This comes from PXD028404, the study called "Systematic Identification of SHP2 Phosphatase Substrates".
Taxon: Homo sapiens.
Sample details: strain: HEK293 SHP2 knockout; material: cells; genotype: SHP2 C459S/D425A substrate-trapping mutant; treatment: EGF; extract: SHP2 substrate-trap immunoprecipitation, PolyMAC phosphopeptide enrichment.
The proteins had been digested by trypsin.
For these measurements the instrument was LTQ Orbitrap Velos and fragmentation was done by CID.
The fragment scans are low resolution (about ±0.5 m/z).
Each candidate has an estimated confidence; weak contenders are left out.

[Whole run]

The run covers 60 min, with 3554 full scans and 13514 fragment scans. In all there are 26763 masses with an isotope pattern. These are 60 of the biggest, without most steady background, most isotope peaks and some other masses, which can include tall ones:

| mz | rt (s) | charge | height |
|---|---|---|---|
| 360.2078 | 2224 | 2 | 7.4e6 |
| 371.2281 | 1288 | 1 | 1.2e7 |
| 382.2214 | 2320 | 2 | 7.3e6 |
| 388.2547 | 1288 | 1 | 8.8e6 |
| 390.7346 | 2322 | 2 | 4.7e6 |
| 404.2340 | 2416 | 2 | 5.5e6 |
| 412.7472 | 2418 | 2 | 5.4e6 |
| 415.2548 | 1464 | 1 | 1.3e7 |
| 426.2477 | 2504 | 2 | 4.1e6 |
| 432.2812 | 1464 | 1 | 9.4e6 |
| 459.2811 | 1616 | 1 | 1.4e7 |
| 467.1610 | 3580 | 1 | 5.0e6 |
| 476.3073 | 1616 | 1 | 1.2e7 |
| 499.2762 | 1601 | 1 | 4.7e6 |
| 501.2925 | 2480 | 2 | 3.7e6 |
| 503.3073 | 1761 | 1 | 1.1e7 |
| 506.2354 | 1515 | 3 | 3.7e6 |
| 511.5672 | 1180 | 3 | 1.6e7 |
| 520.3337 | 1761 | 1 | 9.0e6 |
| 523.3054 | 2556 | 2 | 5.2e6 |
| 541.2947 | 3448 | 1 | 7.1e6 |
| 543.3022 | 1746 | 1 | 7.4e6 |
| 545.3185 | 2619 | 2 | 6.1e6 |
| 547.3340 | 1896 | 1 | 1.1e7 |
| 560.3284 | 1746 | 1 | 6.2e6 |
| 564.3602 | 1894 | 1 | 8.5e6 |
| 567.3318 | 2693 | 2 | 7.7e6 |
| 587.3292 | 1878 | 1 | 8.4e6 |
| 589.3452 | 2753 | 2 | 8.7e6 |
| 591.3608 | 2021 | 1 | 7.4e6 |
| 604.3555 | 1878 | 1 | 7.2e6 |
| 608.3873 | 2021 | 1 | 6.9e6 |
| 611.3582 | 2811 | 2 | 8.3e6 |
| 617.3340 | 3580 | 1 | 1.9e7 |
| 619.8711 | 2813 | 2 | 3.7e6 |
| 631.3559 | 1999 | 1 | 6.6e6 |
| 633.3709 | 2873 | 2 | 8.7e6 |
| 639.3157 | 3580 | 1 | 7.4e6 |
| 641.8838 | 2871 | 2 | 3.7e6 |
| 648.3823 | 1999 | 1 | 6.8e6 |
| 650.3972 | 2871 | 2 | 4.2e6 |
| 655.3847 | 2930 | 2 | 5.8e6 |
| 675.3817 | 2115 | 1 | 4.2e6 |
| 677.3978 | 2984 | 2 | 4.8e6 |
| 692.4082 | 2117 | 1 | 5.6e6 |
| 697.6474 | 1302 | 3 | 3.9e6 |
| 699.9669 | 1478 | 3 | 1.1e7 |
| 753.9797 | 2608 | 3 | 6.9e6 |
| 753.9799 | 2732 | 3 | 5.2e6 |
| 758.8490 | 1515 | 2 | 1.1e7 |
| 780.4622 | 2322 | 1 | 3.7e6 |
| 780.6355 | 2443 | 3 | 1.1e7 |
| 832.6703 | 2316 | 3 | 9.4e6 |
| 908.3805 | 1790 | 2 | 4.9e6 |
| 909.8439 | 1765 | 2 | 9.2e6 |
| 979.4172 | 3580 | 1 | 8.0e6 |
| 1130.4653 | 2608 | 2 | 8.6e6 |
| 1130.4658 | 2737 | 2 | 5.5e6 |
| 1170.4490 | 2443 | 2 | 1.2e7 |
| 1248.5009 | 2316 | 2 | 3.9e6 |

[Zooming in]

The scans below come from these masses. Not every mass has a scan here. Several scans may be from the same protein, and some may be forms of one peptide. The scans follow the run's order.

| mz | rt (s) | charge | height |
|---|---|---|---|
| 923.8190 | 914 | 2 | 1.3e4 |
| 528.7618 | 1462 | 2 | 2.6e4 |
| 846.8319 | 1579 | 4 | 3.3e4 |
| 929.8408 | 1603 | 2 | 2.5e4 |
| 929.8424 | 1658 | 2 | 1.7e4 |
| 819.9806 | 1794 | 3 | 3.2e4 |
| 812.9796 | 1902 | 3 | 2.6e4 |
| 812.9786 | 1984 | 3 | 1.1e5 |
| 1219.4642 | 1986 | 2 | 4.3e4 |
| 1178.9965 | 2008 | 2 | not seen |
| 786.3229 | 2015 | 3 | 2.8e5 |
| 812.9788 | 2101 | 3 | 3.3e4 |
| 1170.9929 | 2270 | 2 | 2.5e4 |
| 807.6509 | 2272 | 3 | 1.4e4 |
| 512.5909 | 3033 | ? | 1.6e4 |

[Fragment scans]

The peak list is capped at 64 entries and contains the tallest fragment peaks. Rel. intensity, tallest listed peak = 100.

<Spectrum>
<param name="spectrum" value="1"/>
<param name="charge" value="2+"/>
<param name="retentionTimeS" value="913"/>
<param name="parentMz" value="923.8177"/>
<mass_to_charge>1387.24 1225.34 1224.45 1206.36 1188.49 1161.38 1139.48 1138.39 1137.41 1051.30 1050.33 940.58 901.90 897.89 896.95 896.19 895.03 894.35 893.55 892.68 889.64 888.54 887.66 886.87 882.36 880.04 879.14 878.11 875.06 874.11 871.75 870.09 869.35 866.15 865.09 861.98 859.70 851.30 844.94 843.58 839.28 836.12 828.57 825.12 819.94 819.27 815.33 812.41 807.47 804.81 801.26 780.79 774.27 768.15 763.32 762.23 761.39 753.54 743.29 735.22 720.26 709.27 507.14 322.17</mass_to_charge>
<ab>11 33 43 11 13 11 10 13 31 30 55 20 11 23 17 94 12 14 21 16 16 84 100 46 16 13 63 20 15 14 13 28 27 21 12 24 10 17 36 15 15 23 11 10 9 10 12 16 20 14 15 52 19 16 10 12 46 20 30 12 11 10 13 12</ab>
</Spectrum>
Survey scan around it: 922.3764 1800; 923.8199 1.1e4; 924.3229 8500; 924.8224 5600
Fragment annotation: y2 = 322.17, y5 = 709.27, y8 = 1050.33, y9 = 1137.41, y10 = 1224.45, y13(2+) = 761.39, y14(2+) = 844.94, y10-H2O = 1206.36, prec-H3PO4(2+) = 875.06, y8 iso1 = 1051.30
Likeliest peptide: ASS(+79.97)PAESSPEDSGY(+79.97)M(+15.99)R
Chance of being right: 60%
Not ruled out: AS(+79.97)SPAESSPEDSGY(+79.97)M(+15.99)R (prob. 15%); ASS(+79.97)PAESSPEDS(+79.97)GYM(+15.99)R (prob. 10%)
Too few site-determining ions to place the modification firmly.

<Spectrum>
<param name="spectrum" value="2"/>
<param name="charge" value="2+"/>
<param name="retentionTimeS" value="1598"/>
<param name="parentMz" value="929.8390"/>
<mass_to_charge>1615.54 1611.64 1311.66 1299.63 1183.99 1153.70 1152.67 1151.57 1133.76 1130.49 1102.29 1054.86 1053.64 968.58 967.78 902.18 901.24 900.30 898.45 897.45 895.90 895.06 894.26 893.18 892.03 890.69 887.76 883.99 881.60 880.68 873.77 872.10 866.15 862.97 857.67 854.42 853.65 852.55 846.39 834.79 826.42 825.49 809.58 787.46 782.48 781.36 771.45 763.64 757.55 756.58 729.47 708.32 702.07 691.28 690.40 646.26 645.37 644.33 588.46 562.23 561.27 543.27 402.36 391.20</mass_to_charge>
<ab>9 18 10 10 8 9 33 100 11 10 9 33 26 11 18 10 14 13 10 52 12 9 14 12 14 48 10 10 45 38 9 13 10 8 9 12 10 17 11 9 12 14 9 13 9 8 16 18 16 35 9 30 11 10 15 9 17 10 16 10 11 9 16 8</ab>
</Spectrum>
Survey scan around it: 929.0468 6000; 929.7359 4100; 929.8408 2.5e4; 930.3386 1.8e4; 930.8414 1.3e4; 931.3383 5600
Fragment annotation: y4 = 402.36, y6 = 588.46, y8 = 756.58, y11 = 1151.57, y13(2+) = 771.45, b4 = 561.27, b5 = 708.32, b14 = 1615.54, y9-H3PO4 = 825.49, y11-H3PO4 = 1053.64, b4-H2O = 543.27, prec-H3PO4(2+) = 880.68, y8 iso1 = 757.55, y11 iso1 = 1152.67
Likeliest peptide: SDDY(+79.97)M(+15.99)PMS(+79.97)PASVSAPK
Chance of being right: 90%
Not ruled out: S(+79.97)DDYM(+15.99)PMS(+79.97)PASVSAPK (prob. 10%)
Too few site-determining ions to place the modification firmly.

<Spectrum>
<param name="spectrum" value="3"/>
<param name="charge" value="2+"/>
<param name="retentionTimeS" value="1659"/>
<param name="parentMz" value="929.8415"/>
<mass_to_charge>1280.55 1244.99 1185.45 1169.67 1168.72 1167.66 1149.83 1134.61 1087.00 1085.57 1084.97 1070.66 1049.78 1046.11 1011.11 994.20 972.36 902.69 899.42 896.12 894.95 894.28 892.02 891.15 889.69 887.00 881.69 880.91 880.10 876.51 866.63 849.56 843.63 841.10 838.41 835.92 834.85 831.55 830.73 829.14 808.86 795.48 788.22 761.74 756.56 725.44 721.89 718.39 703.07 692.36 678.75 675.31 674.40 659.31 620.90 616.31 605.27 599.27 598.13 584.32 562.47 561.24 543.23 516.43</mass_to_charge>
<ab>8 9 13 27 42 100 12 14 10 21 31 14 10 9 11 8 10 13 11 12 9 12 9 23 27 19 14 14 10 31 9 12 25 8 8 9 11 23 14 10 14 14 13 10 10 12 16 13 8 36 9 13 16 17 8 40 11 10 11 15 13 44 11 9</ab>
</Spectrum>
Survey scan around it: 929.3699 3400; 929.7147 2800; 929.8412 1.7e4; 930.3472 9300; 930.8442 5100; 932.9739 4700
Fragment annotation: y7 = 659.31, y8 = 756.56, y10 = 1070.66, y11 = 1167.66, y14(2+) = 829.14, b4 = 561.24, b5 = 692.36, b4-H2O = 543.23, b5-H2O = 674.40, y11 iso1 = 1168.72
Likeliest peptide: SDDY(+79.97)MPM(+15.99)S(+79.97)PASVSAPK
Chance of being right: 85%

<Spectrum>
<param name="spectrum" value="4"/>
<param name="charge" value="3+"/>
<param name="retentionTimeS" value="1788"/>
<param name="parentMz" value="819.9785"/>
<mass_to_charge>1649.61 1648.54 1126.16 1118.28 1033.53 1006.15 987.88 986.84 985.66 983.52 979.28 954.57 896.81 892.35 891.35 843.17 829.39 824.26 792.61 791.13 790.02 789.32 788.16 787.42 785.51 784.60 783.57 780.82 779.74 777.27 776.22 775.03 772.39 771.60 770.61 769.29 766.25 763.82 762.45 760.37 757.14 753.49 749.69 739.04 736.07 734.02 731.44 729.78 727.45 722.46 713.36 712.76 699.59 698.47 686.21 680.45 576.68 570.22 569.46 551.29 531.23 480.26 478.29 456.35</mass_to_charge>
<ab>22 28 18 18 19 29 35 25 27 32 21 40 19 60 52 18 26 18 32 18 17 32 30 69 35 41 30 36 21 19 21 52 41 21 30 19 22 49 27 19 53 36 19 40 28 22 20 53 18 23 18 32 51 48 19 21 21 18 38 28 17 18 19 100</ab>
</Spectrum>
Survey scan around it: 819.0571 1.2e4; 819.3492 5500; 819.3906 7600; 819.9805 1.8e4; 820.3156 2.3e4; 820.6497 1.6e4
Fragment annotation: y4 = 456.35, y5 = 569.46, y6 = 698.47, y9 = 983.52, y12(2+) = 736.07, y13(2+) = 784.60, y15(2+) = 954.57, y18(3+) = 787.42, b4 = 551.29, b6 = 891.35, b12(2+) = 824.26, y6-H2O = 680.45
Likeliest peptide: VAY(+79.97)HPY(+79.97)PEDY(+79.97)GDIEIGSHR
Chance of being right: 95%

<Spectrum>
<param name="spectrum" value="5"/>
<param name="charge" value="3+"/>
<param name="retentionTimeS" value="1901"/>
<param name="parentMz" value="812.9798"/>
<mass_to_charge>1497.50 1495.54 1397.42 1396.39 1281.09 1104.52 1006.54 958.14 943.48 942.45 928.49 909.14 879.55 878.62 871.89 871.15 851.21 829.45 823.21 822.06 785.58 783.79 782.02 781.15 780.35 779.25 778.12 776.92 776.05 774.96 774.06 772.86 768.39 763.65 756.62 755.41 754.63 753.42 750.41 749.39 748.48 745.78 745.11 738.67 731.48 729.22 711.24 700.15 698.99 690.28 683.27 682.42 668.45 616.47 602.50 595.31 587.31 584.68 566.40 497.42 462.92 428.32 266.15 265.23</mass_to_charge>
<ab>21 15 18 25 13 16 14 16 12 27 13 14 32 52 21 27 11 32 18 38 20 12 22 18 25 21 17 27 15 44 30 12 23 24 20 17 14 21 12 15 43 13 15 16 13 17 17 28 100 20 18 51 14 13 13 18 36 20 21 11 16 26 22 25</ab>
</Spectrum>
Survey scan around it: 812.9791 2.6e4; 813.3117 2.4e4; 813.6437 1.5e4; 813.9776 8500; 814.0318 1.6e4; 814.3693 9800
Fragment annotation: y4 = 428.32, y5 = 595.31, y6 = 682.42, y7 = 829.45, y8 = 942.45, b12 = 1396.39, b12(2+) = 698.99, b13 = 1495.54, b13(2+) = 748.48, b15(2+) = 878.62, y5-H3PO4 = 497.42, y7-H3PO4 = 731.48, prec-H3PO4(3+) = 780.35, y6 iso1 = 683.27, b12 iso1 = 1397.42
Likeliest peptide: APYTC[+58.0055]GGDS[+79.9663]DQYVLM[+15.9949]SS[+79.9663]PVGR
Chance of being right: 65%
Not ruled out: APYTC[+58.0055]GGDSDQY[+79.9663]VLM[+15.9949]SS[+79.9663]PVGR (prob. 10%); APYT[+79.9663]C[+58.0055]GGDSDQYVLM[+15.9949]SS[+79.9663]PVGR (prob. 5%)
Too few site-determining ions to place the modification firmly.

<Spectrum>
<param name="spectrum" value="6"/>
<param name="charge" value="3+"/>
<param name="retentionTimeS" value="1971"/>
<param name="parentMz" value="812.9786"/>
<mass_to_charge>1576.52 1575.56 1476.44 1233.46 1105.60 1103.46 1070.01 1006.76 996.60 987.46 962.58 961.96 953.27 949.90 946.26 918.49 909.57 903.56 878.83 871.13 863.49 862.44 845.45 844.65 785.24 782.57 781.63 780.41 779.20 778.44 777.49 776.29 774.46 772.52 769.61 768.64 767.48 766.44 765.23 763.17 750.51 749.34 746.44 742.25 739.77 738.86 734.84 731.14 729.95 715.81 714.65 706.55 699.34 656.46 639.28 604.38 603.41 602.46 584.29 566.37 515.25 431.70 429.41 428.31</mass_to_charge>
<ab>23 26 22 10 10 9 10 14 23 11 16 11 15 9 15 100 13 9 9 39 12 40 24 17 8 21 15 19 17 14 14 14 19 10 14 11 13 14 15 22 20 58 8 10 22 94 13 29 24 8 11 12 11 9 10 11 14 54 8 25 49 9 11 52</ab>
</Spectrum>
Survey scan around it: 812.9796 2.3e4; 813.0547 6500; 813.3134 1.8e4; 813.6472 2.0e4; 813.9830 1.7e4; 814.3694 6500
Fragment annotation: y4 = 428.31, y5 = 515.25, y6 = 602.46, y7 = 749.34, y8 = 862.44, y8(2+) = 431.70, b6 = 731.14, b11 = 1233.46, b12 = 1476.44, b12(2+) = 738.86, b13 = 1575.56, b15(2+) = 918.49, b16(2+) = 961.96, b19(2+) = 1103.46, y6-H2O = 584.29, b12-H2O(2+) = 729.95, y4 iso1 = 429.41, y6 iso1 = 603.41, y7 iso1 = 750.51, y8 iso1 = 863.49, b13 iso1 = 1576.52
Likeliest peptide: APY[+79.9663]TC[+58.0055]GGDSDQY[+79.9663]VLM[+15.9949]SSPVGR
Chance of being right: 80%
Not ruled out: APY[+79.9663]TC[+58.0055]GGDS[+79.9663]DQYVLM[+15.9949]SSPVGR (prob. 5%)
Too few site-determining ions to place the modification firmly.

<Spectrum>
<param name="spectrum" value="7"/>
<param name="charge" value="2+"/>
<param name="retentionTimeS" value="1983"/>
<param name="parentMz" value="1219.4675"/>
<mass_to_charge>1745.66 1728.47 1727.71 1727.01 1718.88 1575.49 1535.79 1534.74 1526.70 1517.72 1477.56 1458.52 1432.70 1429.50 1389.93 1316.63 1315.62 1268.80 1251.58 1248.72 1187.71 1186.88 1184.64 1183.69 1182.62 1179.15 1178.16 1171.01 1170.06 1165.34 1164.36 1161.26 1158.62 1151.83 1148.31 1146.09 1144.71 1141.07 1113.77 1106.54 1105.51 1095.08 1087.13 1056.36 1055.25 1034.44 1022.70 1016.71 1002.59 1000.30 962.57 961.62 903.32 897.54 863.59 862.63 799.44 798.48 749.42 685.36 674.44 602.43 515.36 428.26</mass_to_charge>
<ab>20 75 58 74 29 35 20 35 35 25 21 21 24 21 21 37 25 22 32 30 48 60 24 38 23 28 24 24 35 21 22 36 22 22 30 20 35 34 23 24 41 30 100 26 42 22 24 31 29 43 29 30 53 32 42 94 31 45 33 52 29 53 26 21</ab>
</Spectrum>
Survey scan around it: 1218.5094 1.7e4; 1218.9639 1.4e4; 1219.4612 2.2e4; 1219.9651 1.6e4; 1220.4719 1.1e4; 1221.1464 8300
Fragment annotation: y4 = 428.26, y5 = 515.36, y6 = 602.43, y7 = 749.42, y8 = 862.63, y9 = 961.62, y13 = 1534.74, y20(2+) = 1183.69, b5 = 674.44, b8 = 903.32, b10 = 1105.51, b13 = 1575.49, y11-NH3 = 1315.62, y13-NH3 = 1517.72, b12-H2O = 1458.52, y8 iso1 = 863.59, b10 iso1 = 1106.54, y13 iso1 = 1535.79
Likeliest peptide: APY[+79.9663]TC[+58.0055]GGDSDQY[+79.9663]VLM[+15.9949]SSPVGR as its M+1 isotope
Chance of being right: 45%
Not ruled out: APYT[+79.9663]C[+58.0055]GGDSDQY[+79.9663]VLM[+15.9949]SSPVGR as its M+1 isotope (prob. 20%); APY[+79.9663]TC[+58.0055]GGDS[+79.9663]DQYVLM[+15.9949]SSPVGR as its M+1 isotope (prob. 20%)
Too few site-determining ions to place the modification firmly.

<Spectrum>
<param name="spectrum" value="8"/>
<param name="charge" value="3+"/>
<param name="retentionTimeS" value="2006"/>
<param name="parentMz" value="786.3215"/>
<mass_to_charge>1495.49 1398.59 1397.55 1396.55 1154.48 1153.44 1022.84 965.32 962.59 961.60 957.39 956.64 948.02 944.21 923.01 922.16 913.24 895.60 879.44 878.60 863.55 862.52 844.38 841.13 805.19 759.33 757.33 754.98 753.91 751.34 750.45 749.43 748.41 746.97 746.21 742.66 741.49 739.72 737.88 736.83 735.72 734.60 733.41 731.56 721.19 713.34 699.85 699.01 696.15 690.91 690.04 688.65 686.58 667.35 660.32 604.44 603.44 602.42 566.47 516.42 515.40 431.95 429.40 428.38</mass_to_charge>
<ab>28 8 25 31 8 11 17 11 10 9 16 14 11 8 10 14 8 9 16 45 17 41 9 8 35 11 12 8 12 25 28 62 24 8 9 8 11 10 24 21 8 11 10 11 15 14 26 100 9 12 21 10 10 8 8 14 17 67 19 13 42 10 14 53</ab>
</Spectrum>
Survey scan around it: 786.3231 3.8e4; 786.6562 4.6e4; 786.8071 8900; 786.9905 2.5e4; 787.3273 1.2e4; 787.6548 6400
Fragment annotation: y4 = 428.38, y5 = 515.40, y6 = 602.42, y7 = 749.43, y8 = 862.52, y8(2+) = 431.95, y9 = 961.60, b12 = 1396.55, b12(2+) = 699.01, b13 = 1495.49, b13(2+) = 748.41, b14(2+) = 805.19, b15(2+) = 878.60, b16(2+) = 922.16, b6-H2O = 713.34, b12-H2O(2+) = 690.04, b17-H2O(2+) = 956.64, y4 iso1 = 429.40, y5 iso1 = 516.42, y6 iso1 = 603.44, y7 iso1 = 750.45, y8 iso1 = 863.55, b12 iso1 = 1397.55
Likeliest peptide: APY[+79.9663]TC[+58.0055]GGDSDQYVLM[+15.9949]SSPVGR
Chance of being right: 45%
Not ruled out: APYTC[+58.0055]GGDSDQY[+79.9663]VLM[+15.9949]SSPVGR (prob. 25%); APYT[+79.9663]C[+58.0055]GGDSDQYVLM[+15.9949]SSPVGR (prob. 10%); APYTC[+58.0055]GGDS[+79.9663]DQYVLM[+15.9949]SSPVGR (prob. 5%)
Too few site-determining ions to place the modification firmly.

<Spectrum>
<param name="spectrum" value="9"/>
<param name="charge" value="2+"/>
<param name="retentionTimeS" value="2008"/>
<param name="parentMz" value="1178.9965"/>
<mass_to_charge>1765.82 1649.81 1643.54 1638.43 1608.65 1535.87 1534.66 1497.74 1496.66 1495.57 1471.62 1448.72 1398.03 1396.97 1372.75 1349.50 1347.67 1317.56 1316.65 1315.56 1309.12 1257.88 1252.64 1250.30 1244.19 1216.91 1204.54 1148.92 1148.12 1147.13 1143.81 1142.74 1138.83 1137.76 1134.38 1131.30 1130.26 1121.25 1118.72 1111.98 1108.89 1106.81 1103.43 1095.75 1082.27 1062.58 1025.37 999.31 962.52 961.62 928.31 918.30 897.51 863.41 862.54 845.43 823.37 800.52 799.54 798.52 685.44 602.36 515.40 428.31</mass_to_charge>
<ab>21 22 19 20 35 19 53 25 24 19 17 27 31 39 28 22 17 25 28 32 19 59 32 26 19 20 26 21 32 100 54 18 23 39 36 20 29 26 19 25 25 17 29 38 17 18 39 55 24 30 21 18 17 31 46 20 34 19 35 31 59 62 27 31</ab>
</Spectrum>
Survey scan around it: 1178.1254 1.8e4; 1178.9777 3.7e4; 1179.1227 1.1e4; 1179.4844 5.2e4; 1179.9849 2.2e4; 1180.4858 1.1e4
Fragment annotation: y4 = 428.31, y5 = 515.40, y6 = 602.36, y8 = 862.54, y9 = 961.62, y10 = 1204.54, y13 = 1534.66, y14 = 1649.81, y20(2+) = 1143.81, b8 = 823.37, b10 = 1025.37, b13 = 1495.57, b14 = 1608.65, y8-NH3 = 845.43, y8 iso1 = 863.41
Likeliest peptide: APYTC[+58.0055]GGDSDQY[+79.9663]VLM[+15.9949]SSPVGR
Chance of being right: 90%

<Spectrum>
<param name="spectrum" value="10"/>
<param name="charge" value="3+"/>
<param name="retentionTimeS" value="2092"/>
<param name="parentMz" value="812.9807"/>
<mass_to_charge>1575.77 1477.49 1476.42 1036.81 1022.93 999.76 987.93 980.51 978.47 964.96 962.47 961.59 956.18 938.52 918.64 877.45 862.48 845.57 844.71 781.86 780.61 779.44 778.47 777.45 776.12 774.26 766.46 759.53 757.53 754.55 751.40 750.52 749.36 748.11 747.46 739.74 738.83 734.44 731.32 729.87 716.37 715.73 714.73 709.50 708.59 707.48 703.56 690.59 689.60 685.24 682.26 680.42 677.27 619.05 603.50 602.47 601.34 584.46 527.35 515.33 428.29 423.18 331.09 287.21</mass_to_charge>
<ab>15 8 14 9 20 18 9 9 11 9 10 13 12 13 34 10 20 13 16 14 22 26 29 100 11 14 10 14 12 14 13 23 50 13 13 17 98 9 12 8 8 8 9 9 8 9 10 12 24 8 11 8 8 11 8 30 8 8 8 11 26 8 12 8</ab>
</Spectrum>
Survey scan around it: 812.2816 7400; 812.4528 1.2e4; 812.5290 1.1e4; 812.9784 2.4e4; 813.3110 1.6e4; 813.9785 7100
Fragment annotation: y3 = 331.09, y4 = 428.29, y5 = 515.33, y6 = 602.47, y7 = 749.36, y8 = 862.48, y9 = 961.59, b6 = 731.32, b12 = 1476.42, b12(2+) = 738.83, b15(2+) = 918.64, b12-H2O(2+) = 729.87, y6 iso1 = 603.50, y7 iso1 = 750.52, y9 iso1 = 962.47
Likeliest peptide: APY[+79.9663]TC[+58.0055]GGDS[+79.9663]DQYVLM[+15.9949]SSPVGR
Chance of being right: 30%
Not ruled out: APY[+79.9663]T[+79.9663]C[+58.0055]GGDSDQYVLM[+15.9949]SSPVGR (prob. 25%); APYTC[+58.0055]GGDS[+79.9663]DQY[+79.9663]VLM[+15.9949]SSPVGR (prob. 15%); APYT[+79.9663]C[+58.0055]GGDS[+79.9663]DQYVLM[+15.9949]SSPVGR (prob. 10%)
Too few site-determining ions to place the modification firmly.

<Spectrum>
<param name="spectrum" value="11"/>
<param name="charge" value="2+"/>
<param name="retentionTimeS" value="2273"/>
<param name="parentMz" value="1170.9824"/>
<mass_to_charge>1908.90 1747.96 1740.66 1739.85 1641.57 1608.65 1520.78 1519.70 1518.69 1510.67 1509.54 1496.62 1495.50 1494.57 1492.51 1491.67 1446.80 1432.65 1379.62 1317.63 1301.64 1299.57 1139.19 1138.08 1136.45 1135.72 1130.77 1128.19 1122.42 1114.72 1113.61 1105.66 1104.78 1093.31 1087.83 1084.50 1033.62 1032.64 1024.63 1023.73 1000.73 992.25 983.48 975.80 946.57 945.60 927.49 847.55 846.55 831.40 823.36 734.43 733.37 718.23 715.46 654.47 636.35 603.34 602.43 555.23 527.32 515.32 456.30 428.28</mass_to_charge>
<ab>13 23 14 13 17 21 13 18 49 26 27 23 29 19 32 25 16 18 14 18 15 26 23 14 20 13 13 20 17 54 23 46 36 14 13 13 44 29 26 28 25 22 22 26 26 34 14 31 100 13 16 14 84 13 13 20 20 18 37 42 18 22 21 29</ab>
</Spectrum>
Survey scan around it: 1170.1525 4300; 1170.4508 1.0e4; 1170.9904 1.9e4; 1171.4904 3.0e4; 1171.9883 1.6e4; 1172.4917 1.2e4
Compared with scan 9, this peptide measures about 16.03 Da lighter. Recurring here: scan 9's b8, b13, b14, y4, y5 and y6. Shifted by that mass, divided by the ion's charge: that scan's y8 to 846.55, y9 to 945.60, y13 to 1518.69, y20(2+) to 1135.72.
Fragment annotation: y4 = 428.28, y5 = 515.32, y6 = 602.43, y7 = 733.37, y8 = 846.55, y9 = 945.60, y13 = 1518.69, y17 = 1908.90, y20(2+) = 1135.72, b8 = 823.36, b13 = 1495.50, b14 = 1608.65, y7-H2O = 715.46, y9-H2O = 927.49, y11-NH3 = 1299.57, b11-NH3 = 1136.45, y6 iso1 = 603.34, y7 iso1 = 734.43, y8 iso1 = 847.55, y9 iso1 = 946.57, b13 iso1 = 1496.62, y13 iso1 = 1519.70
Likeliest peptide: APYTC[+58.0055]GGDSDQY[+79.9663]VLMSSPVGR
Chance of being right: 50%
Not ruled out: APYTC[+58.0055]GGDS[+79.9663]DQYVLMSSPVGR (prob. 40%)
Too few site-determining ions to place the modification firmly.

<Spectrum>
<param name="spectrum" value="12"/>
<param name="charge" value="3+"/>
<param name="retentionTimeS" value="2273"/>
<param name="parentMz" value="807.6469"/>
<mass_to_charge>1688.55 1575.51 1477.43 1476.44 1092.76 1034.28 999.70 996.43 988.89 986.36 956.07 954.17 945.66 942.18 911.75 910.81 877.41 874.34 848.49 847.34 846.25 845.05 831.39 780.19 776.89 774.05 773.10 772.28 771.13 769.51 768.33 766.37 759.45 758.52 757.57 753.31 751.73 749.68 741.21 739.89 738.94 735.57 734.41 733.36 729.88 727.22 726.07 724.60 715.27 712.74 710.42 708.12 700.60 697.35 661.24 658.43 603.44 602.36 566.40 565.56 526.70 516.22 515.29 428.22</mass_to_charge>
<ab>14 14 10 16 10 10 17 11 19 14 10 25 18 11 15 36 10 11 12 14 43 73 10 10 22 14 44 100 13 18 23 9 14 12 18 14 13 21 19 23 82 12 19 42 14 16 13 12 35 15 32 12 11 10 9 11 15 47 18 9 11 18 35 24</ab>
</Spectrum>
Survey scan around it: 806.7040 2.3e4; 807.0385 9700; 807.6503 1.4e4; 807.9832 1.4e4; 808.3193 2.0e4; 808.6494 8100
Fragment annotation: y4 = 428.22, y5 = 515.29, y6 = 602.36, y7 = 733.36, y9 = 945.66, y16(2+) = 874.34, b12 = 1476.44, b12(2+) = 738.94, b13 = 1575.51, b14 = 1688.55, b14(2+) = 845.05, y18-H2O(2+) = 996.43, b12-H2O(2+) = 729.88, y6 iso1 = 603.44, y7 iso1 = 734.41, b12 iso1 = 1477.43
Likeliest peptide: APY[+79.9663]TC[+58.0055]GGDSDQY[+79.9663]VLMSSPVGR
Chance of being right: 40%
Not ruled out: APY[+79.9663]TC[+58.0055]GGDS[+79.9663]DQYVLMSSPVGR (prob. 30%); APYT[+79.9663]C[+58.0055]GGDS[+79.9663]DQYVLMSSPVGR (prob. 10%); APYT[+79.9663]C[+58.0055]GGDSDQY[+79.9663]VLMSSPVGR (prob. 5%)
Too few site-determining ions to place the modification firmly.

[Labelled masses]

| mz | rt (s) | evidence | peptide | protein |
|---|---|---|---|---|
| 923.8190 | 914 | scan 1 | ASS(+79.97)PAESSPEDSGY(+79.97)M(+15.99)R (site uncertain) | IRS2 |
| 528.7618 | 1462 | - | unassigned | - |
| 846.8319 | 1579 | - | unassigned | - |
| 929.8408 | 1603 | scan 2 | SDDY(+79.97)M(+15.99)PMS(+79.97)PASVSAPK (site uncertain) | IRS2 |
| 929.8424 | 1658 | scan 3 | SDDY(+79.97)MPM(+15.99)S(+79.97)PASVSAPK | IRS2 |
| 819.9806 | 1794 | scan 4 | VAY(+79.97)HPY(+79.97)PEDY(+79.97)GDIEIGSHR | IRS2 |
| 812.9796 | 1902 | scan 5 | APYTC[+58.0055]GGDS[+79.9663]DQYVLM[+15.9949]SS[+79.9663]PVGR (site uncertain) | IRS2 |
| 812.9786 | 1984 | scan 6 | APY[+79.9663]TC[+58.0055]GGDSDQY[+79.9663]VLM[+15.9949]SSPVGR (site uncertain) | IRS2 |
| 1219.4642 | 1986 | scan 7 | APY[+79.9663]TC[+58.0055]GGDSDQY[+79.9663]VLM[+15.9949]SSPVGR as its M+1 isotope (site uncertain) | IRS2 |
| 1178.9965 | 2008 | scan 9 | APYTC[+58.0055]GGDSDQY[+79.9663]VLM[+15.9949]SSPVGR | IRS2 |
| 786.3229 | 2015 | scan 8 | APY[+79.9663]TC[+58.0055]GGDSDQYVLM[+15.9949]SSPVGR (site uncertain) | IRS2 |
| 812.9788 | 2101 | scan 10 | APY[+79.9663]TC[+58.0055]GGDS[+79.9663]DQYVLM[+15.9949]SSPVGR (only a guess) | IRS2, if the peptide is right |
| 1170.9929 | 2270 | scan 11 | APYTC[+58.0055]GGDSDQY[+79.9663]VLMSSPVGR (site uncertain) | IRS2 |
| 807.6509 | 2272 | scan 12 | APY[+79.9663]TC[+58.0055]GGDSDQY[+79.9663]VLMSSPVGR (site uncertain) | IRS2 |
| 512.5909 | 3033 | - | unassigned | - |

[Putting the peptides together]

- Scans 1, 2, 3, 4, 5, 6, 7, 8, 9, 11 and 12: 4 peptides of Insulin receptor substrate 2 (IRS2, Q9Y4H2). These scans cover residues 623-641, 672-687, 729-744 and 812-832 of its 1338 residues. Scan 10 may belong here too.